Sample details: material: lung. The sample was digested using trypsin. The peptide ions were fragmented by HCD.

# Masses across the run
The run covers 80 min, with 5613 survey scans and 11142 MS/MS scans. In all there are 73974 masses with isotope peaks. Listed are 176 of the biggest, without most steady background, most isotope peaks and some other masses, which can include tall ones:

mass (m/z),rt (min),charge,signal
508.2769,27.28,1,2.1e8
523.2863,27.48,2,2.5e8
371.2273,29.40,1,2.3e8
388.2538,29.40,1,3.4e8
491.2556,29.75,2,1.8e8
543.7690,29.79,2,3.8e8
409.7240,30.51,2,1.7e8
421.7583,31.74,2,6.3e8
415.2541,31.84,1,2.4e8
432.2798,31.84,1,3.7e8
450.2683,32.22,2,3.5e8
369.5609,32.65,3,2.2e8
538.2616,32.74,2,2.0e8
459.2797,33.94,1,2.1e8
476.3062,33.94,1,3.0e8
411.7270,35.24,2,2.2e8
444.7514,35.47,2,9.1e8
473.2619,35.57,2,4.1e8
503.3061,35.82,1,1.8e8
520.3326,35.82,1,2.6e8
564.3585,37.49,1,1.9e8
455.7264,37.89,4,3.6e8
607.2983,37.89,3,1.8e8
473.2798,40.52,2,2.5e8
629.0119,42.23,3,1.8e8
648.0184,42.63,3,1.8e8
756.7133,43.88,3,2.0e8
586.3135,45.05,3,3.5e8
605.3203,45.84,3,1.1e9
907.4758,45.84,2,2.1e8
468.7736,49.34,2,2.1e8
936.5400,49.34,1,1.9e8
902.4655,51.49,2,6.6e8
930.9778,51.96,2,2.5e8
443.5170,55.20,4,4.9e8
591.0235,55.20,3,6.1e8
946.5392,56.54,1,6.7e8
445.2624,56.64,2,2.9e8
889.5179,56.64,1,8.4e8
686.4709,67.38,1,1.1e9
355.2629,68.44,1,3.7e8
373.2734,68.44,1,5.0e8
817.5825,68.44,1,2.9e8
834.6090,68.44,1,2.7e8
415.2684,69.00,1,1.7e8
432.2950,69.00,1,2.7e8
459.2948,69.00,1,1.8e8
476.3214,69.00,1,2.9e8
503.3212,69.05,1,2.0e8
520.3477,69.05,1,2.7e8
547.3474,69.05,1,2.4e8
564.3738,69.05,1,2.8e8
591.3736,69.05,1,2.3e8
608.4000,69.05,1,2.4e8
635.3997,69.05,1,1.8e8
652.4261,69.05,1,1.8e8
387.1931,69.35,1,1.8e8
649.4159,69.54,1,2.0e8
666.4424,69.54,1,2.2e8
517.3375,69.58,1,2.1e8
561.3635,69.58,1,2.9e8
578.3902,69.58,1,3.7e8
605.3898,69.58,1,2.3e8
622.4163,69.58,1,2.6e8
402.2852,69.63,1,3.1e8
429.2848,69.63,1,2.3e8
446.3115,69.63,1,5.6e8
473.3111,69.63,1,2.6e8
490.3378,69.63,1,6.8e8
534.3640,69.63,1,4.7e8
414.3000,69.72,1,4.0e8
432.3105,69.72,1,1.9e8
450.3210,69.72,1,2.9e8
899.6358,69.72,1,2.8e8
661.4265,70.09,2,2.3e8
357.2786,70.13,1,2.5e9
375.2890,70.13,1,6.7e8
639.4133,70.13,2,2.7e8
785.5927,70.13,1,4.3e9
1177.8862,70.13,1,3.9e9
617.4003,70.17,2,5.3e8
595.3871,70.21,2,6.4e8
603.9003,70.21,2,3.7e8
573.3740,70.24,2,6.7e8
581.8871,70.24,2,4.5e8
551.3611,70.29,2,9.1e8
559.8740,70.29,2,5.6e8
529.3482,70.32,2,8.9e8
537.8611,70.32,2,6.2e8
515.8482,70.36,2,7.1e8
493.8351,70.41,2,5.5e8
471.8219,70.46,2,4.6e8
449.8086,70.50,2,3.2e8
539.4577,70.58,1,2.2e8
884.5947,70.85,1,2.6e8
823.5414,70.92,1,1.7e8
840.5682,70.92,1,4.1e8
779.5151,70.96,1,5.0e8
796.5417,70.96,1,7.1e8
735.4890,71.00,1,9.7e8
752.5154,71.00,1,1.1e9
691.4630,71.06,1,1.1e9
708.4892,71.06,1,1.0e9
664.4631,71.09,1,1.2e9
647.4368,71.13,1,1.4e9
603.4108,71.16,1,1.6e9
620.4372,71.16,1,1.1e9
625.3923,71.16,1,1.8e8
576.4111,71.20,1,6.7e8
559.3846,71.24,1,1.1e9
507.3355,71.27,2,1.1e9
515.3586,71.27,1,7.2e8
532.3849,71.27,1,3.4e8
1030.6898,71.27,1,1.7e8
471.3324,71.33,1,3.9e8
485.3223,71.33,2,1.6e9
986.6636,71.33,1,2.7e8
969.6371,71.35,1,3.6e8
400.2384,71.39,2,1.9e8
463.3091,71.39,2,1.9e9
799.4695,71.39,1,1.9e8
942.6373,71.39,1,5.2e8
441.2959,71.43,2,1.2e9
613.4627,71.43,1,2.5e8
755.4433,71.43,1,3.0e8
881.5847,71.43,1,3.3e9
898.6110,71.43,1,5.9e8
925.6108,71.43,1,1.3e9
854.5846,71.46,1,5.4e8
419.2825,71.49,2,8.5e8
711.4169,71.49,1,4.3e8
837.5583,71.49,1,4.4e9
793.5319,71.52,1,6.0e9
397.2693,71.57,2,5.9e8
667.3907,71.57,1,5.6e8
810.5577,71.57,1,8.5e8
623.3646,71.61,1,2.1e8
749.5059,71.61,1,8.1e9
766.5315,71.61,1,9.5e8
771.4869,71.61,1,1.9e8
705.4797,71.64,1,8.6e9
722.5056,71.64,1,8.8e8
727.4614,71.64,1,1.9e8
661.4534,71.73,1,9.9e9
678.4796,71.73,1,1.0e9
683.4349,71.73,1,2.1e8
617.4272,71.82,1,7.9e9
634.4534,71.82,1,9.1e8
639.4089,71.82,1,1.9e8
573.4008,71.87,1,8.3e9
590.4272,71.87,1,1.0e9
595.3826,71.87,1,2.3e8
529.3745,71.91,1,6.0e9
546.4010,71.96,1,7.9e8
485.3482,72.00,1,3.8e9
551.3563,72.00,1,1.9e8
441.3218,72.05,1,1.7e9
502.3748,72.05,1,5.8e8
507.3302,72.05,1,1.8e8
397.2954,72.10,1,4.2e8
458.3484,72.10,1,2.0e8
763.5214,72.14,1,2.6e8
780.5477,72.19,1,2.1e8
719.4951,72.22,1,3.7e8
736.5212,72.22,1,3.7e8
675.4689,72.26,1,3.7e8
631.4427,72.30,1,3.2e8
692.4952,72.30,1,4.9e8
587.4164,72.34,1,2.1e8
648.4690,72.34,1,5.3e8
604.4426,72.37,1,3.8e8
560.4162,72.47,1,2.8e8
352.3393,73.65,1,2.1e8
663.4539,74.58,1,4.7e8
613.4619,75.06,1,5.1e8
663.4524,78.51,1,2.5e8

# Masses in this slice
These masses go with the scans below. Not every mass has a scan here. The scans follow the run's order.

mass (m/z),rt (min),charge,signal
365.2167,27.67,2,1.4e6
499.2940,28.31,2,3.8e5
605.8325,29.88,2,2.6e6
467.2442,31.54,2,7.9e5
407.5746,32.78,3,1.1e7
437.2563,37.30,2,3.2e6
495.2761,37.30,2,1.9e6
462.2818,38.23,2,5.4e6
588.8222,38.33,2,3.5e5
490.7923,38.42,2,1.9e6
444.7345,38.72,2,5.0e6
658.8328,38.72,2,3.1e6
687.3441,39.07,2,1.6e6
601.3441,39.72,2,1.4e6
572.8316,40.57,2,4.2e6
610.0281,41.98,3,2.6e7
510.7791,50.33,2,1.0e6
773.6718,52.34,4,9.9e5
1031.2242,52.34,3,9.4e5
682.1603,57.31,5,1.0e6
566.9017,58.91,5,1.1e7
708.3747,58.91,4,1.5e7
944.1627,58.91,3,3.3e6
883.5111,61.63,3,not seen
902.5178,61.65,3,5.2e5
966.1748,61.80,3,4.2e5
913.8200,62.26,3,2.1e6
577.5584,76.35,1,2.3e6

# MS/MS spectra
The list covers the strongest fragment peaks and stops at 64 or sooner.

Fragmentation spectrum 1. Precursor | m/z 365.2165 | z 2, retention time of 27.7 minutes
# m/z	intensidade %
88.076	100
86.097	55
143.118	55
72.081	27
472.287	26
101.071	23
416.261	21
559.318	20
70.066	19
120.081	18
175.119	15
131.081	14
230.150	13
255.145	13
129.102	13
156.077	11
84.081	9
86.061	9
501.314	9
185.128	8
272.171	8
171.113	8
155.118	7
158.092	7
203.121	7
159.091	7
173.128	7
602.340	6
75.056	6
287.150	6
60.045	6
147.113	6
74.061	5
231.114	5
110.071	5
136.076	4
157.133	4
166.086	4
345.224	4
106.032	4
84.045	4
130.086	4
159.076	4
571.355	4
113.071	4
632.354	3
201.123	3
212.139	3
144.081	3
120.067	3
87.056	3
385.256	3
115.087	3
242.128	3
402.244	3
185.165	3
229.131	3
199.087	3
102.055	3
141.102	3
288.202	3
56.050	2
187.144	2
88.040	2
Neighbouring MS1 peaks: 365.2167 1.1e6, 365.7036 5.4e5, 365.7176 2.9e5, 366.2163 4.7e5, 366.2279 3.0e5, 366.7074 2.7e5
Peak assignments: 175.119 = y1; 272.171 = y2; 385.256 = y3; 472.287 = y4; 559.318 = y5; 171.113 = b2; 158.092 = y1-NH3; 255.145 = y2-NH3; 143.118 = a2; 230.150 = a3; 60.045 = imm(S); 70.066 = imm(P); 86.097 = imm(L/I)
Proposed sequence: GISSLPR
How sure: tentative
Other contenders: AVSSLPR [tentative]

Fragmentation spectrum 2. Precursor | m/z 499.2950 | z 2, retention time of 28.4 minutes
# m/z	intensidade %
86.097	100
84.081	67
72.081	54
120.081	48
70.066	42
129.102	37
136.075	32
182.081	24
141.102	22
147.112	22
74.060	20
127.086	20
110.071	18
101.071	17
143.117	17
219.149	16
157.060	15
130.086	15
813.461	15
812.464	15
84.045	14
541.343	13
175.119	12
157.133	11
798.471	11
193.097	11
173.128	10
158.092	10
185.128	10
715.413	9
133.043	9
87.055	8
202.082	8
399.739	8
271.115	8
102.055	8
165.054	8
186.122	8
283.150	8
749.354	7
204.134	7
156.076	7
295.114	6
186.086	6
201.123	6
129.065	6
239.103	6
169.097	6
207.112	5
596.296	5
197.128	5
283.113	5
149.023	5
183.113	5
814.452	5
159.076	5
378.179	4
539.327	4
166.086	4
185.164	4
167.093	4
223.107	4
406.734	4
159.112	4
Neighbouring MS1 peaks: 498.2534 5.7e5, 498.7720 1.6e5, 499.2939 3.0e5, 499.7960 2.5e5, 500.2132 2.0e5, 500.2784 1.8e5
Peak assignments: 147.112 = y1; 715.413 = y6; 812.464 = y7; 406.734 = y7(2+); 186.122 = b1; 129.102 = y1-H2O; 130.086 = y1-NH3; 70.066 = imm(P); 84.081 = imm(K-NH3); 86.097 = imm(L/I); 87.055 = imm(N); 120.081 = imm(F); 813.461 = y7 iso1; 814.452 = y7 iso2
Proposed sequence: [+57.0215]-KPPPNLFK
How sure: speculative

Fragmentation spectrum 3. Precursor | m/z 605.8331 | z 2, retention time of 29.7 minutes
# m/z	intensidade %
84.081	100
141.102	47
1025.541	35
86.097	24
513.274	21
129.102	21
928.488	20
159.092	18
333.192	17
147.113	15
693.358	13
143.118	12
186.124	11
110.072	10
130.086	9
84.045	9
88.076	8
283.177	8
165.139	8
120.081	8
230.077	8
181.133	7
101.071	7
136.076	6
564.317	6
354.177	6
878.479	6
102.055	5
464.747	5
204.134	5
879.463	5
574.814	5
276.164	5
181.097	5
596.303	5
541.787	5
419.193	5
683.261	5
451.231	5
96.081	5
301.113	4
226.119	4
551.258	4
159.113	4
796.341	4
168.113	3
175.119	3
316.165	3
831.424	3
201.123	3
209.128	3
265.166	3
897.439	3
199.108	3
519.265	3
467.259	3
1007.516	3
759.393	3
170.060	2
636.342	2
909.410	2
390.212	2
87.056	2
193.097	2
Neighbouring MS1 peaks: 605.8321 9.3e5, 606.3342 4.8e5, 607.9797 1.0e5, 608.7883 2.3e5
Peak assignments: 147.113 = y1; 333.192 = y2; 928.488 = y7; 464.747 = y7(2+); 1025.541 = y8; 513.274 = y8(2+); 186.124 = b1; 283.177 = b2; 636.342 = b5; 878.479 = b7; 129.102 = y1-H2O; 130.086 = y1-NH3; 316.165 = y2-NH3; 265.166 = b2-H2O; 354.177 = int(PQQ); 451.231 = int(PPQQ); 467.259 = int(PQQL); 564.317 = int(PPQQL); 596.303 = int(PQQLE); 693.358 = int(PPQQLE); 84.045 = imm(E-H2O); 84.081 = imm(K-NH3); 86.097 = imm(L/I); 101.071 = imm(Q); 102.055 = imm(E); 159.092 = imm(W)
Proposed sequence: [+57.0215]-KPPQQLEWK
How sure: fair
Other contenders: K[+57.0215]PPQQLEWK [speculative]

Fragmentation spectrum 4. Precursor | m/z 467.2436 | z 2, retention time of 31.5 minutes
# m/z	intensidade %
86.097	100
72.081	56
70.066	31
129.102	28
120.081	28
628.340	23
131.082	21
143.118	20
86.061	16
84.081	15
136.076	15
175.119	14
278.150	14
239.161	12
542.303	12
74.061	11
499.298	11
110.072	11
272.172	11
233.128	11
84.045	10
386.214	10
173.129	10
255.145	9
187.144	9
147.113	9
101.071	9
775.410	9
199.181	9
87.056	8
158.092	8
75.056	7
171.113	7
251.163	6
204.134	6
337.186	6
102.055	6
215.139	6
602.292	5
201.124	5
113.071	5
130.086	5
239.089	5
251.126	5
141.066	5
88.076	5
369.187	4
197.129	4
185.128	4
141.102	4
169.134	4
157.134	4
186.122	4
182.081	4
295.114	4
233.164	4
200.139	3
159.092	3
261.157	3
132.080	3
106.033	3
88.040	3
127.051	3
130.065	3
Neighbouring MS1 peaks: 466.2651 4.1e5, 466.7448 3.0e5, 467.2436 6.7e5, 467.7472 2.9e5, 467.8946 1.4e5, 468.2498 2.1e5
Peak assignments: 175.119 = y1; 272.172 = y2; 386.214 = y3; 499.298 = y4; 628.340 = y5; 775.410 = y6; 158.092 = y1-NH3; 255.145 = y2-NH3; 369.187 = y3-NH3; 131.082 = a1; 278.150 = a2; 70.066 = imm(P); 74.061 = imm(T); 84.045 = imm(E-H2O); 86.097 = imm(L/I); 87.056 = imm(N); 102.055 = imm(E); 120.081 = imm(F)
Proposed sequence: [+57.0215]-TFEINPR
How sure: good

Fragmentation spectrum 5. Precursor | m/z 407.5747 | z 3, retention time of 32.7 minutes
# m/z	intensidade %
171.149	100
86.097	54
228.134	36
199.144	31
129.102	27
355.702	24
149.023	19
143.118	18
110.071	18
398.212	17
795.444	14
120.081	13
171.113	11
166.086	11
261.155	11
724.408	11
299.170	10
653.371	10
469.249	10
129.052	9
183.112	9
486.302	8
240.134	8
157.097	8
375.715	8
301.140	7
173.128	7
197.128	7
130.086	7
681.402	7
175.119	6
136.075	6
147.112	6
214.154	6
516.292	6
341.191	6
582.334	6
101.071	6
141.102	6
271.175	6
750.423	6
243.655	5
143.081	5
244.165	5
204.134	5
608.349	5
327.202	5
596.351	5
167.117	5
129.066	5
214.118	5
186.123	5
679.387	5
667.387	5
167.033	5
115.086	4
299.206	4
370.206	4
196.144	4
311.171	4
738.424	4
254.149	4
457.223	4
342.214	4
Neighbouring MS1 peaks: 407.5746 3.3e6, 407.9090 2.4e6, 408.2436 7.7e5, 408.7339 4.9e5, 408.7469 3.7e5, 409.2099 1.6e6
Peak assignments: 175.119 = y1; 244.165 = y4(2+); 681.402 = y6; 341.191 = y6(2+); 86.097 = imm(L/I); 110.071 = imm(H)
Proposed sequence: [+57.0215]-NRLVHGGRVR
How sure: speculative
Other contenders: NRLVH[+57.0215]GGRVR [speculative]; INGLLEVHAVR [speculative]

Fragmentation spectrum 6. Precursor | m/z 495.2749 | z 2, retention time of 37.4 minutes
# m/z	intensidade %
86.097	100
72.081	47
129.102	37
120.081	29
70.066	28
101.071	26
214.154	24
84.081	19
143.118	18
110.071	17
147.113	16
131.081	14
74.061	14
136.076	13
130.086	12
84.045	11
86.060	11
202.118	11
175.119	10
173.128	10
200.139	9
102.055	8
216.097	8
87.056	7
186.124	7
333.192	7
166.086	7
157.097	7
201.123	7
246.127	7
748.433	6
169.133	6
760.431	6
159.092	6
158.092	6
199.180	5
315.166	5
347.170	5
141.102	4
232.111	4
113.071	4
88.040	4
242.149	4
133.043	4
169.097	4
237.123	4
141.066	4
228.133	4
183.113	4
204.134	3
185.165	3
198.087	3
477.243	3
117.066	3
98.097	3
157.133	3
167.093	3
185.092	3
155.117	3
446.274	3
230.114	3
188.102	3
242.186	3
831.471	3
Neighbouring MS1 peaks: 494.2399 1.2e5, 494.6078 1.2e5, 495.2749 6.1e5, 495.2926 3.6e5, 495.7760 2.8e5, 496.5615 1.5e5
Peak assignments: 147.113 = y1; 333.192 = y2; 446.274 = y3; 760.431 = y6; 831.471 = y7; 230.114 = b2; 129.102 = y1-H2O; 130.086 = y1-NH3; 131.081 = a1; 202.118 = a2; 315.166 = int(NSL); 74.061 = imm(T); 84.081 = imm(K-NH3); 86.097 = imm(L/I); 87.056 = imm(N); 159.092 = imm(W)
Proposed sequence: [+57.0215]-TANSLLWK
How sure: fair

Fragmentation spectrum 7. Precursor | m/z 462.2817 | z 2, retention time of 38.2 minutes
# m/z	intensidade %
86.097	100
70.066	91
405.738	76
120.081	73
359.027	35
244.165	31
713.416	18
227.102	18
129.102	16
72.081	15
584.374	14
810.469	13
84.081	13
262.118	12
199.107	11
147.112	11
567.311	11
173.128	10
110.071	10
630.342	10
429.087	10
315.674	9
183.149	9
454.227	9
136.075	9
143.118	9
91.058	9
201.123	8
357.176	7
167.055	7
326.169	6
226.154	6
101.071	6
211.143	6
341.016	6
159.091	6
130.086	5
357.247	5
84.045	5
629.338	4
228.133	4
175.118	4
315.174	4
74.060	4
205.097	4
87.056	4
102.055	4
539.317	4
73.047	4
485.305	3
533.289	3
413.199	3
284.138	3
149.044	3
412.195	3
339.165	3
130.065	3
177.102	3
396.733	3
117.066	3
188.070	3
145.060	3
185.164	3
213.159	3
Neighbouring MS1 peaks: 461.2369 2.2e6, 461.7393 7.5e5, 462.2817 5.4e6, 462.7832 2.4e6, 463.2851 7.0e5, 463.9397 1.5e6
Peak assignments: 147.112 = y1; 244.165 = y2; 357.247 = y3; 485.305 = y4; 584.374 = y5; 713.416 = y6; 810.469 = y7; 405.738 = y7(2+); 211.143 = b2; 567.311 = b5; 129.102 = y1-H2O; 130.086 = y1-NH3; 226.154 = y2-H2O; 396.733 = y7-H2O(2+); 183.149 = a2; 539.317 = a5; 199.107 = int(PE-CO); 227.102 = int(PE); 228.133 = int(VQ); 326.169 = int(PEV); 339.165 = int(EVQ-H2O); 357.176 = int(EVQ); 454.227 = int(PEVQ); 70.066 = imm(P); 72.081 = imm(V); 84.045 = imm(E-H2O); 84.081 = imm(K-NH3); 86.097 = imm(L/I); 101.071 = imm(Q); 102.055 = imm(E)
Proposed sequence: LPEVQLPK
How sure: firm

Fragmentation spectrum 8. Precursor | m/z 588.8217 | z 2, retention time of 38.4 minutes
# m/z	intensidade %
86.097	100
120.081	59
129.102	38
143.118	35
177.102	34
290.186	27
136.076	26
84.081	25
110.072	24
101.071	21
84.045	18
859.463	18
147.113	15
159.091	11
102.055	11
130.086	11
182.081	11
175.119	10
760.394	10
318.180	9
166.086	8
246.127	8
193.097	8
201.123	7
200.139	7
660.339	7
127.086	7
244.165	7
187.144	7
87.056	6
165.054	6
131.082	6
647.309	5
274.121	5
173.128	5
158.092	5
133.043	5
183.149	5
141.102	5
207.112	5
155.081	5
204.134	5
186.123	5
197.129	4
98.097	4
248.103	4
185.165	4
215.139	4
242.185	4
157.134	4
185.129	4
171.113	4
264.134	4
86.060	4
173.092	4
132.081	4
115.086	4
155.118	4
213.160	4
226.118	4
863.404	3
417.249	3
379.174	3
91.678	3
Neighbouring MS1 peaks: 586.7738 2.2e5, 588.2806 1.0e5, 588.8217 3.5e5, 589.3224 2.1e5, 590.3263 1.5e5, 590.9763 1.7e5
Peak assignments: 175.119 = y1; 647.309 = y6; 760.394 = y7; 859.463 = y8; 318.180 = b2; 417.249 = b3; 158.092 = y1-NH3; 177.102 = a1; 290.186 = a2; 84.045 = imm(E-H2O); 86.097 = imm(L/I); 101.071 = imm(Q); 102.055 = imm(E); 120.081 = imm(F)
Proposed sequence: [+57.0215]-FIVLAQEGSR
How sure: speculative
Other contenders: PGSHRPRDVR [speculative]

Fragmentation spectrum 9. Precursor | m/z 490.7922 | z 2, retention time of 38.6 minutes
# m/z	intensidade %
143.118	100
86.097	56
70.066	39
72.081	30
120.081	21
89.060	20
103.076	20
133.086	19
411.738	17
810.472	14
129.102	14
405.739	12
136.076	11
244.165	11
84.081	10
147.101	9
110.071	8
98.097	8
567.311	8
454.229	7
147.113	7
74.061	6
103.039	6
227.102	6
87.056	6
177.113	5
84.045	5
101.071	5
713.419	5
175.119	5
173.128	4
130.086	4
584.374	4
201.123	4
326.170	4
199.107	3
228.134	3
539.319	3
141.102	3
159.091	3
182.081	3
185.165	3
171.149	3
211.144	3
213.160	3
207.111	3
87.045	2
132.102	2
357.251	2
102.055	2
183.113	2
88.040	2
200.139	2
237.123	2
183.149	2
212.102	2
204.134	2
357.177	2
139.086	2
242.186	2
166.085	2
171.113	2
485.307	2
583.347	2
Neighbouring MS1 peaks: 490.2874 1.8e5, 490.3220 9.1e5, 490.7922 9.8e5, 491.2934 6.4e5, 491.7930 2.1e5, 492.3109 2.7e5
Against scan 7, the neutral mass is about 57.02 Da heavier. The peaks in common include that scan's y1, y2, y3, y4, y5, y6, y7 and y7(2+).
Peak assignments: 147.113 = y1; 244.165 = y2; 357.251 = y3; 485.307 = y4; 584.374 = y5; 713.419 = y6; 810.472 = y7; 405.739 = y7(2+); 171.113 = b1; 129.102 = y1-H2O; 130.086 = y1-NH3; 143.118 = a1; 183.149 = int(LP-CO); 199.107 = int(PE-CO); 200.139 = int(VQ-CO); 211.144 = int(LP); 227.102 = int(PE); 228.134 = int(VQ); 326.170 = int(PEV); 357.177 = int(EVQ); 454.229 = int(PEVQ); 567.311 = int(PEVQL); 70.066 = imm(P); 72.081 = imm(V); 84.045 = imm(E-H2O); 84.081 = imm(K-NH3); 86.097 = imm(L/I); 101.071 = imm(Q); 102.055 = imm(E)
Proposed sequence: [+57.0215]-LPEVQLPK
How sure: fair

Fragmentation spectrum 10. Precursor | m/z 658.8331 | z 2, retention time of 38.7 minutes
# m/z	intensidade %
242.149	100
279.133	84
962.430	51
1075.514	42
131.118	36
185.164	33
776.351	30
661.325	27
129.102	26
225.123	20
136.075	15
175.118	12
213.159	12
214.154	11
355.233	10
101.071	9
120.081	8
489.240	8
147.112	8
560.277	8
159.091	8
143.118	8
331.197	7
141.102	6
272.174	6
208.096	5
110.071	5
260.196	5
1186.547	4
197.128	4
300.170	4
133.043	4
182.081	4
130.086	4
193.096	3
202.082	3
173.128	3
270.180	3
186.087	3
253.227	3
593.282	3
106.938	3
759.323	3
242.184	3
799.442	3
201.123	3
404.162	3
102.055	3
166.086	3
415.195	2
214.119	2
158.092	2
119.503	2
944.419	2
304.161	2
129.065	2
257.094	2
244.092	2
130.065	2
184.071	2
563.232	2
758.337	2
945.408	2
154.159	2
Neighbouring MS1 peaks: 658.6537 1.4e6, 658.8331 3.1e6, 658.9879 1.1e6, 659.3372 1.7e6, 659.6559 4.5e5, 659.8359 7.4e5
Peak assignments: 175.118 = y1; 304.161 = y2; 489.240 = y4; 560.277 = y5; 661.325 = y6; 776.351 = y7; 962.430 = y8; 1075.514 = y9; 242.149 = b2; 355.233 = b3; 158.092 = y1-NH3; 415.195 = y3-NH3; 758.337 = y7-H2O; 759.323 = y7-NH3; 944.419 = y8-H2O; 945.408 = y8-NH3; 1186.547 = y10-NH3; 593.282 = y10-H2O(2+); 225.123 = b2-NH3; 214.154 = a2; 129.065 = int(AG); 186.087 = int(GQ); 272.174 = int(IW-CO); 300.170 = int(IW); 101.071 = imm(Q); 102.055 = imm(E); 159.091 = imm(W)
Proposed sequence: LQIWDTAGQER
How sure: good

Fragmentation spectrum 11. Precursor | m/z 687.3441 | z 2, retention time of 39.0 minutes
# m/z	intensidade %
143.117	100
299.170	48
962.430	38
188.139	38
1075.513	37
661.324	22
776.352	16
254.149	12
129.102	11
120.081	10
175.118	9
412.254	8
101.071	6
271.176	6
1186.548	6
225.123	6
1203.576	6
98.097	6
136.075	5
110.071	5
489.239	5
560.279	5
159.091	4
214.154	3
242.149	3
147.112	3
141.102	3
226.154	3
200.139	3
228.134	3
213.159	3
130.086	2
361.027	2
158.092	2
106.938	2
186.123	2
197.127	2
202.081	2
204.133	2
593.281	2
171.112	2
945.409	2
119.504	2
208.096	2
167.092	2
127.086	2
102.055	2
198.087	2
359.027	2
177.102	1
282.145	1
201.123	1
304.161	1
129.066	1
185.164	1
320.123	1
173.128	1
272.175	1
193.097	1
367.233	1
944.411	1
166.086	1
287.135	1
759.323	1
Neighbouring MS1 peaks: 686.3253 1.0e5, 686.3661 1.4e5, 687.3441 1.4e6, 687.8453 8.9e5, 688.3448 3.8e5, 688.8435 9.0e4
Peak assignments: 175.118 = y1; 304.161 = y2; 489.239 = y4; 560.279 = y5; 661.324 = y6; 776.352 = y7; 962.430 = y8; 1075.513 = y9; 1203.576 = y10; 171.112 = b1; 299.170 = b2; 412.254 = b3; 158.092 = y1-NH3; 287.135 = y2-NH3; 759.323 = y7-NH3; 944.411 = y8-H2O; 945.409 = y8-NH3; 1186.548 = y10-NH3; 593.281 = y10-H2O(2+); 282.145 = b2-NH3; 143.117 = a1; 271.176 = a2; 129.066 = int(AG); 214.154 = int(QI-CO); 242.149 = int(QI); 101.071 = imm(Q); 102.055 = imm(E); 159.091 = imm(W); 272.175 = a2 iso1
Proposed sequence: [+57.0215]-LQIWDTAGQER
How sure: tentative
Other contenders: [+57.0215]-IQIWDTAGQER [tentative]

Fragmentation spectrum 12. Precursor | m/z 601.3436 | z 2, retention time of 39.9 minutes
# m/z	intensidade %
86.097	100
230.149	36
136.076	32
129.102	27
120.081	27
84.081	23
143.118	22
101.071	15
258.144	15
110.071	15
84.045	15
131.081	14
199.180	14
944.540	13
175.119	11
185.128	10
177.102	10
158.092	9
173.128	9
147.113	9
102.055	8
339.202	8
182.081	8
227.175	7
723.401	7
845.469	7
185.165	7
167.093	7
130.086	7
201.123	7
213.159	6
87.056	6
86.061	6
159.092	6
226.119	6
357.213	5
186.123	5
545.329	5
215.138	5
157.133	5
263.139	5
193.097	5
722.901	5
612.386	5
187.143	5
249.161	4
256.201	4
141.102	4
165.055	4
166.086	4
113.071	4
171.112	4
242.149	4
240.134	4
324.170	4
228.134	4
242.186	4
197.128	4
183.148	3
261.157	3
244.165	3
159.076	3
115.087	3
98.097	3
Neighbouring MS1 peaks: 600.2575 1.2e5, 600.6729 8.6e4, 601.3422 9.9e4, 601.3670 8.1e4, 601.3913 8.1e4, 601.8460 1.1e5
Peak assignments: 147.113 = y1; 845.469 = y8; 944.540 = y9; 159.076 = b1; 258.144 = b2; 357.213 = b3; 129.102 = y1-H2O; 130.086 = y1-NH3; 242.186 = y2-H2O; 240.134 = b2-H2O; 339.202 = b3-H2O; 131.081 = a1; 230.149 = a2; 84.045 = imm(E-H2O); 84.081 = imm(K-NH3); 86.097 = imm(L/I); 87.056 = imm(N); 102.055 = imm(E)
Proposed sequence: [+57.0215]-TVVTEAGNLLK
How sure: speculative

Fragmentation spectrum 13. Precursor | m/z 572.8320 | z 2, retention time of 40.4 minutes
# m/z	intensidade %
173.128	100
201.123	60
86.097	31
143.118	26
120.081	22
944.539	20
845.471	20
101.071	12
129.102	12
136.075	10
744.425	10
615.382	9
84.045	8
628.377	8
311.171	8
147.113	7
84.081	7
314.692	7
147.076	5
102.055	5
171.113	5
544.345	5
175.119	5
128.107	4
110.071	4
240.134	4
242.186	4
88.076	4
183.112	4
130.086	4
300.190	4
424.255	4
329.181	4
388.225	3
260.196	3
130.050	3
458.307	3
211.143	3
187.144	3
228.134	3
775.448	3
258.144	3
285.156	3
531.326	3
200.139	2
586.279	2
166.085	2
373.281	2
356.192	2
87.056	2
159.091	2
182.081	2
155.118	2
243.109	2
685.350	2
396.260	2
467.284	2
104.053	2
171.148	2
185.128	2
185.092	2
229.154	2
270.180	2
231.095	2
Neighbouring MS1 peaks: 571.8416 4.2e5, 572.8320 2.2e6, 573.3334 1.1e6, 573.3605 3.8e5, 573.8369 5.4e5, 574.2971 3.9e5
Peak assignments: 147.113 = y1; 260.196 = y2; 373.281 = y3; 544.345 = y5; 615.382 = y6; 744.425 = y7; 845.471 = y8; 944.539 = y9; 201.123 = b2; 300.190 = b3; 129.102 = y1-H2O; 130.086 = y1-NH3; 242.186 = y2-H2O; 183.112 = b2-H2O; 173.128 = a2; 200.139 = int(NL-CO); 228.134 = int(NL); 231.095 = int(TE); 243.109 = int(AGN); 285.156 = int(GNL); 356.192 = int(AGNL); 84.045 = imm(E-H2O); 84.081 = imm(K-NH3); 86.097 = imm(L/I); 87.056 = imm(N); 102.055 = imm(E)
Proposed sequence: TVVTEAGNLLK
How sure: firm

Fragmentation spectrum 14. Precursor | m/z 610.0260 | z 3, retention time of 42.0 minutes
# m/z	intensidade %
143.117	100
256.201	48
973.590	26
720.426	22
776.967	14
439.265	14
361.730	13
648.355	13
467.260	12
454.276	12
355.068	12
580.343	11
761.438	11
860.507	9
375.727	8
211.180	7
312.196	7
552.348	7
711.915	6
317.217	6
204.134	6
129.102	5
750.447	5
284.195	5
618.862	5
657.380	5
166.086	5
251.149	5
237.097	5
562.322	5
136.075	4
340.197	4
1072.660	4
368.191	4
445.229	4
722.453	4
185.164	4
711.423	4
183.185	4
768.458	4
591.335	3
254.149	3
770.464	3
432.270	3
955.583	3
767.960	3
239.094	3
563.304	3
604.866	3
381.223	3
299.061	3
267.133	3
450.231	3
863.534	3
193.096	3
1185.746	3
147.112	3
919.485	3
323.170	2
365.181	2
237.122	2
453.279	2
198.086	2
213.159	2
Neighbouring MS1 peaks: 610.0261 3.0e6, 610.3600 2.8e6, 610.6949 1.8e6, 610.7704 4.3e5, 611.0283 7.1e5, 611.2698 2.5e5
Peak assignments: 453.279 = y8(2+); 254.149 = b2; 562.322 = b10(2+); 720.426 = b13(2+); 711.423 = b13-H2O(2+); 711.915 = b13-NH3(2+); 129.102 = a1
Proposed sequence: [+57.0215]-VPADIRLTSIKSTTLR
How sure: speculative
Other contenders: SVILGPSLSLGNISGVSVK via the M+1 peak [speculative]

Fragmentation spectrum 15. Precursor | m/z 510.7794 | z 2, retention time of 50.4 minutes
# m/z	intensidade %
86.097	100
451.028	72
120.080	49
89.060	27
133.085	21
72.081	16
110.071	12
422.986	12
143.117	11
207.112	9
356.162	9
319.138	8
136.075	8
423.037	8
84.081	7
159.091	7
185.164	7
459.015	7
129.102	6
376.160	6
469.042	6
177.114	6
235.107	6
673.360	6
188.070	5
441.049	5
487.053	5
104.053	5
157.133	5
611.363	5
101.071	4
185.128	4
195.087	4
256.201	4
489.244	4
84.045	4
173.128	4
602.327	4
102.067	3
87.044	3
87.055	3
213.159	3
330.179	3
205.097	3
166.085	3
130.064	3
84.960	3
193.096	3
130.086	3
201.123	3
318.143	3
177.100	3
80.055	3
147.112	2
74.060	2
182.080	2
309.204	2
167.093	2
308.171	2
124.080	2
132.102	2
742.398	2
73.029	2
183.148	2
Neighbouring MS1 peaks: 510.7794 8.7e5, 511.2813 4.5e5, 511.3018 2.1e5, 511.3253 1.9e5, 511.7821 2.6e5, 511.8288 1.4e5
Peak assignments: 182.080 = y1; 319.138 = y2; 376.160 = y3; 489.244 = y4; 602.327 = y5; 673.360 = y6; 235.107 = b2; 330.179 = b3-H2O; 207.112 = a2; 308.171 = int(LGH); 86.097 = imm(L/I); 110.071 = imm(H); 120.080 = imm(F); 136.075 = imm(Y)
Proposed sequence: FSIAILGHY
How sure: good

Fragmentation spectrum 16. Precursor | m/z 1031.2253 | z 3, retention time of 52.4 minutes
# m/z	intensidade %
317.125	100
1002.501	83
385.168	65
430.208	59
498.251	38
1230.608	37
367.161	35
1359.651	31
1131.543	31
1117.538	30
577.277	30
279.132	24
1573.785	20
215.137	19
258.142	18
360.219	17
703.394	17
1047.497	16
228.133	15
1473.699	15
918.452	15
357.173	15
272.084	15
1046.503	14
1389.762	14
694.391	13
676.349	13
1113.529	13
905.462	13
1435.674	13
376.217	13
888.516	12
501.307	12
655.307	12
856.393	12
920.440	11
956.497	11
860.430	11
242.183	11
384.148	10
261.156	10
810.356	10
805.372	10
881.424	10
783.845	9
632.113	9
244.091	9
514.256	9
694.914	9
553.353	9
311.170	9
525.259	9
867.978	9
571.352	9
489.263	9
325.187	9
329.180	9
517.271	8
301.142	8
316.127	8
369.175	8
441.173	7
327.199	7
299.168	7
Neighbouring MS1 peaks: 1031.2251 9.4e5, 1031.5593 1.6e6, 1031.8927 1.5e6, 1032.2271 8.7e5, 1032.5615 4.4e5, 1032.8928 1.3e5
Peak assignments: 360.219 = y3; 489.263 = y4; 703.394 = y6; 1002.501 = y9; 1131.543 = y10; 1230.608 = y11; 1359.651 = y12; 1573.785 = y14; 317.125 = b2; 430.208 = b3; 577.277 = b4; 676.349 = b5; 1113.529 = y10-H2O; 694.391 = b12-H2O(2+); 215.137 = int(TL); 244.091 = int(EN); 261.156 = int(IF); 357.173 = int(IEN)
Proposed sequence: [+57.0215]-MQIFVKTLTGKTITLEVEPSDTIENVK
How sure: fair

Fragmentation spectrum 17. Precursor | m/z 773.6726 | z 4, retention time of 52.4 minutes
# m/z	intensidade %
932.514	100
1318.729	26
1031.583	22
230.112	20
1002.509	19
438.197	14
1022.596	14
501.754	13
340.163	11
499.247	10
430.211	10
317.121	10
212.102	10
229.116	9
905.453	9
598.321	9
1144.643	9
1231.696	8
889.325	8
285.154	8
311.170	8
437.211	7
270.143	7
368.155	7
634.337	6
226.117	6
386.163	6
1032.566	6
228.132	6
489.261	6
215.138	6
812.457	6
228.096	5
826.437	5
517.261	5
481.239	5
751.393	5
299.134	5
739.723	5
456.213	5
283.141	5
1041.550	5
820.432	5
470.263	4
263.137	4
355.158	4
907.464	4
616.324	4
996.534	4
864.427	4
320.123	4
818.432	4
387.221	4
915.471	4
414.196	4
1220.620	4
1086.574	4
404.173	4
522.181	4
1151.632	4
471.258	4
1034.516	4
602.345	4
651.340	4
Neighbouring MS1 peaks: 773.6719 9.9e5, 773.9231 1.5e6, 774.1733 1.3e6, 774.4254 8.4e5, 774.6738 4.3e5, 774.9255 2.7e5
Peak assignments: 489.261 = y4; 602.345 = y5; 818.432 = y7; 905.453 = y8; 1002.509 = y9; 501.754 = y9(2+); 1144.643 = y21(2+); 317.121 = b2; 430.211 = b3; 471.258 = y4-H2O
Proposed sequence: [+57.0215]-MQIFVKTLTGKTITLEVEPSDTIENVK
How sure: tentative

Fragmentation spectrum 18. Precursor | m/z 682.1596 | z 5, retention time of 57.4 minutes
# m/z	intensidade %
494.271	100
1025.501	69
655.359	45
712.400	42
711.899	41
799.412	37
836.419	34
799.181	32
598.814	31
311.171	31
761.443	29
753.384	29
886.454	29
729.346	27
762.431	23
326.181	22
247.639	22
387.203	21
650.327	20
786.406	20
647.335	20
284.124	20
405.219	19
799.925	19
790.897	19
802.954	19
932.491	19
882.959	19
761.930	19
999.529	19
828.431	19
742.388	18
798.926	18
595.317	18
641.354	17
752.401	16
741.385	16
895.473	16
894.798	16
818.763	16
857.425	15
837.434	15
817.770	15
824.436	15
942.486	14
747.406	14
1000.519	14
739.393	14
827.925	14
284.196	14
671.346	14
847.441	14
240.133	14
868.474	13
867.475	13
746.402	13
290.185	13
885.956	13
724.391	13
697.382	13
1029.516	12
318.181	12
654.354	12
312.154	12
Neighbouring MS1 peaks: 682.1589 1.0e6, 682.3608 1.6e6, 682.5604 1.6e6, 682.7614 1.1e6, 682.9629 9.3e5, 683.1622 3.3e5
Peak assignments: 326.181 = y3; 494.271 = y5; 247.639 = y5(2+); 595.317 = y6; 742.388 = y7; 857.425 = y8; 1025.501 = y10; 729.346 = y14(2+); 836.419 = y16(2+); 885.956 = y17(2+); 942.486 = y18(2+); 999.529 = y27(3+); 312.154 = b3; 868.474 = b15(2+); 284.124 = int(PAD); 311.171 = int(PVN); 387.203 = int(C[+57.0215]LL); 405.219 = int(PAVH)
Proposed sequence: VDPVNFKLLSHC[+57.0215]LLVTLASHHPADFTPAVHA
How sure: good

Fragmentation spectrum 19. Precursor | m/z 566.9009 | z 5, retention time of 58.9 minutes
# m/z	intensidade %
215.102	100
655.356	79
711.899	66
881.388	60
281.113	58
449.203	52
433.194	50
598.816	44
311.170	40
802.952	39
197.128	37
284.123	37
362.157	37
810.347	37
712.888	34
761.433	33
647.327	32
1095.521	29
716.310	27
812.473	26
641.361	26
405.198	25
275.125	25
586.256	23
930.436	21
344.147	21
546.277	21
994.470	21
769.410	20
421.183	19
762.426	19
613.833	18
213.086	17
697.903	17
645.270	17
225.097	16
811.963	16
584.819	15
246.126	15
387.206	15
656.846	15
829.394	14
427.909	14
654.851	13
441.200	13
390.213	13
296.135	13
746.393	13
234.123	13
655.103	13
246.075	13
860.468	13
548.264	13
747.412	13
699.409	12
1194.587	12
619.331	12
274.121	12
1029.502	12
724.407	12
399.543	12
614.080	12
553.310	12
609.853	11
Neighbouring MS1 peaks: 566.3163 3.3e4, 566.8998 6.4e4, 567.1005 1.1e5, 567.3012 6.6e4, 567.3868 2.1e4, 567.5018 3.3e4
Compared with scan 18, this peptide measures about 576.29 Da lighter. Moved by the same mass, divided by the ion's charge: that scan's y10 to 449.203 (y4 here), y14(2+) to 441.200 (y8(2+) here), y16(2+) to 548.264 (y10(2+) here).
Peak assignments: 281.113 = y2; 449.203 = y4; 586.256 = y5; 810.347 = y7; 881.388 = y8; 441.200 = y8(2+); 994.470 = y9; 1095.521 = y10; 548.264 = y10(2+); 1194.587 = y11; 769.410 = y20(3+); 215.102 = b2; 284.123 = int(PAD); 296.135 = int(ASH); 311.170 = int(PVN); 344.147 = int(SHH-H2O); 362.157 = int(SHH); 387.206 = int(C[+57.0215]LL); 390.213 = int(NFK); 421.183 = int(HPAD); 433.194 = int(ASHH); 699.409 = int(PVNFKL)
Proposed sequence: VDPVNFKLLSHC[+57.0215]LLVTLASHHPADF
How sure: firm

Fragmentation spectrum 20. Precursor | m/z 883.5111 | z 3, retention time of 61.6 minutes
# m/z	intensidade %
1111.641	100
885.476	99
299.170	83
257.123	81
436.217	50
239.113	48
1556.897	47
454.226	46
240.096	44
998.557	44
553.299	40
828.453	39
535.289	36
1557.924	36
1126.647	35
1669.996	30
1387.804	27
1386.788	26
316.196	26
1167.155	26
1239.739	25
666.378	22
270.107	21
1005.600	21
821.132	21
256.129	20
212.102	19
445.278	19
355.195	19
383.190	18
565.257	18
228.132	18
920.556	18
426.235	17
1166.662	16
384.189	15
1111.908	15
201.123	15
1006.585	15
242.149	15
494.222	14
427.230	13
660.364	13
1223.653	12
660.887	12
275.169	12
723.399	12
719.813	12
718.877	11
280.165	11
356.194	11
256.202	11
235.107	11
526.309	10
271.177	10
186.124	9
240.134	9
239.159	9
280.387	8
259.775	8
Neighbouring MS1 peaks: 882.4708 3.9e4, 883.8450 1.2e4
Peak assignments: 275.169 = y2; 445.278 = y4; 660.364 = y6; 828.453 = y8; 885.476 = y9; 998.557 = y10; 1126.647 = y11; 1239.739 = y12; 1386.788 = y13; 1556.897 = y15; 1669.996 = y16; 920.556 = y18(2+); 1005.600 = y20(2+); 1111.641 = y22(2+); 299.170 = b3; 427.230 = b4; 1166.662 = y23-H2O(2+); 1167.155 = y23-NH3(2+); 271.177 = a3; 228.132 = int(VQ); 242.149 = int(LQ); 256.129 = int(PAS); 257.123 = int(QQ); 270.107 = int(PDG); 356.194 = int(VQQ); 383.190 = int(PDGL); 384.189 = int(PASQ); 454.226 = int(PDGLA); 553.299 = int(PDGLAV); 1387.804 = y13 iso1; 1557.924 = y15 iso1
Proposed sequence: AVQQPDGLAVLGIFLKIGPASQGLQK
How sure: firm

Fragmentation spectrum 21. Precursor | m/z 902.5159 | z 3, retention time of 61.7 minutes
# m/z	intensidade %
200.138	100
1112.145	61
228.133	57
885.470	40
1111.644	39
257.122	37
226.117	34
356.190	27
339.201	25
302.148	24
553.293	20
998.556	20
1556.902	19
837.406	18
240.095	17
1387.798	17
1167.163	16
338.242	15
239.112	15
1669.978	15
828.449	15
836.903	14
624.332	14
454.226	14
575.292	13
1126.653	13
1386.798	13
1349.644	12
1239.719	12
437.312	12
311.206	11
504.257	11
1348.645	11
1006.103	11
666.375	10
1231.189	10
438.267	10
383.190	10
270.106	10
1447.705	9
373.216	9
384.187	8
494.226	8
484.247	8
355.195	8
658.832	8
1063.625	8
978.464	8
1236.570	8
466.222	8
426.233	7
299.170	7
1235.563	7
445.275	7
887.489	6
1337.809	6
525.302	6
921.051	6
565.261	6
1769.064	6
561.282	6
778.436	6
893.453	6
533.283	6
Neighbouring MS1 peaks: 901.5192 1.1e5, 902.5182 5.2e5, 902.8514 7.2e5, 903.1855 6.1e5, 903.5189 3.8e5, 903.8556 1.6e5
Against scan 20, this peptide measures about 57.01 Da heavier. Shared peaks include scan 20's y9, y10, y11, y12, y13, y15, y16 and y22(2+). Shifted by that mass: that scan's b3 to 356.190, b4 to 484.247.
Peak assignments: 445.275 = y4; 828.449 = y8; 885.470 = y9; 998.556 = y10; 1126.653 = y11; 1239.719 = y12; 1386.798 = y13; 1556.902 = y15; 1669.978 = y16; 1769.064 = y17; 1111.644 = y22(2+); 228.133 = b2; 356.190 = b3; 484.247 = b4; 1167.163 = y23-NH3(2+); 1231.189 = y24-NH3(2+); 200.138 = a2; 226.117 = int(QP); 257.122 = int(QQ); 270.106 = int(PDG); 299.170 = int(QGL); 339.201 = int(IGPA); 383.190 = int(PDGL); 384.187 = int(PASQ); 454.226 = int(PDGLA); 553.293 = int(PDGLAV); 1112.145 = y22(2+) iso1; 1387.798 = y13 iso1
Proposed sequence: [+57.0215]-AVQQPDGLAVLGIFLKIGPASQGLQK
How sure: fair

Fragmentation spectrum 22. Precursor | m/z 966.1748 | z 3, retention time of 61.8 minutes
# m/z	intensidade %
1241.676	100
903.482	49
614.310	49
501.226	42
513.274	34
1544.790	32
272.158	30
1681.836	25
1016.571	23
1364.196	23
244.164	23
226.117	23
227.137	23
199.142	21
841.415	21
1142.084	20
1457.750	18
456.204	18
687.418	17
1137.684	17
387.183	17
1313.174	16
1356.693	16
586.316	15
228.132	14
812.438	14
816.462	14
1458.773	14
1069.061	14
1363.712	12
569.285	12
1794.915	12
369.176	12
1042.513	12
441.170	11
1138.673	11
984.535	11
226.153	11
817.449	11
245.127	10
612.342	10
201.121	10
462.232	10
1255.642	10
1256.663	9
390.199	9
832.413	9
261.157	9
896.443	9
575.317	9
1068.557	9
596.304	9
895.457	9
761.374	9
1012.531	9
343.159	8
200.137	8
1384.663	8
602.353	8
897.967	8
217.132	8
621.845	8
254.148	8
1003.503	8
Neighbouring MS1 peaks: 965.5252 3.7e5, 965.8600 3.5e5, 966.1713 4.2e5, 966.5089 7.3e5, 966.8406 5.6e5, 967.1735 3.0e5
Peak assignments: 687.418 = y6; 816.462 = y7; 903.482 = y8; 1016.571 = y9; 1241.676 = y11; 1356.693 = y12; 1457.750 = y13; 1544.790 = y14; 1681.836 = y15; 841.415 = y15(2+); 1794.915 = y16; 897.967 = y16(2+); 1068.557 = y19(2+); 1142.084 = y20(2+); 1255.642 = y22(2+); 1313.174 = y23(2+); 1363.712 = y24(2+); 272.158 = b2; 387.183 = b3; 501.226 = b4; 614.310 = b5; 761.374 = b6; 1003.503 = b8; 612.342 = y11-H2O(2+); 832.413 = y15-H2O(2+); 254.148 = b2-H2O; 369.176 = b3-H2O; 596.304 = b5-H2O; 244.164 = a2; 586.316 = a5; 200.137 = int(NI-CO); 201.121 = int(LS); 226.117 = int(PQ); 228.132 = int(NI); 261.157 = int(IF); 343.159 = int(DNI); 390.199 = int(FLE); 441.170 = int(HSTD); 1069.061 = y19(2+) iso1; 1364.196 = y24(2+) iso1; 1458.773 = y13 iso1
Proposed sequence: [+57.0215]-LTDNIFLEVLHSTDPQLSEAQSILR
How sure: good

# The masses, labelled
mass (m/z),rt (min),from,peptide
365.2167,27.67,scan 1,GISSLPR (only a guess)
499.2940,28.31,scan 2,[+57.0215]-KPPPNLFK (only a guess)
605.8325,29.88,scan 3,[+57.0215]-KPPQQLEWK (site uncertain)
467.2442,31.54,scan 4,[+57.0215]-TFEINPR
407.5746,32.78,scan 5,[+57.0215]-NRLVHGGRVR (only a guess)
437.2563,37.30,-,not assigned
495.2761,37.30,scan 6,[+57.0215]-TANSLLWK (uncertain)
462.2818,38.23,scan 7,LPEVQLPK
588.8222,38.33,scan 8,[+57.0215]-FIVLAQEGSR (only a guess)
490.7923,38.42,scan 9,[+57.0215]-LPEVQLPK (uncertain)
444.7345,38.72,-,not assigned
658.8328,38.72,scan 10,LQIWDTAGQER
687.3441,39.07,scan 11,[+57.0215]-LQIWDTAGQER (I or L uncertain)
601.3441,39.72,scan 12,[+57.0215]-TVVTEAGNLLK (only a guess)
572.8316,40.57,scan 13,TVVTEAGNLLK
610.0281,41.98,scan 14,[+57.0215]-VPADIRLTSIKSTTLR (only a guess)
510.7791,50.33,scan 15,FSIAILGHY
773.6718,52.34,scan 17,[+57.0215]-MQIFVKTLTGKTITLEVEPSDTIENVK (only a guess)
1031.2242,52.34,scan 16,[+57.0215]-MQIFVKTLTGKTITLEVEPSDTIENVK (uncertain)
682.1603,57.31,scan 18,VDPVNFKLLSHC[+57.0215]LLVTLASHHPADFTPAVHA
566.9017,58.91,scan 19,VDPVNFKLLSHC[+57.0215]LLVTLASHHPADF
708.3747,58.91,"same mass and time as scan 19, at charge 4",VDPVNFKLLSHC[+57.0215]LLVTLASHHPADF
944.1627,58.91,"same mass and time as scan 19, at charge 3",VDPVNFKLLSHC[+57.0215]LLVTLASHHPADF
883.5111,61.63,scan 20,AVQQPDGLAVLGIFLKIGPASQGLQK
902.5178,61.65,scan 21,[+57.0215]-AVQQPDGLAVLGIFLKIGPASQGLQK (uncertain)
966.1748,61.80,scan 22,[+57.0215]-LTDNIFLEVLHSTDPQLSEAQSILR
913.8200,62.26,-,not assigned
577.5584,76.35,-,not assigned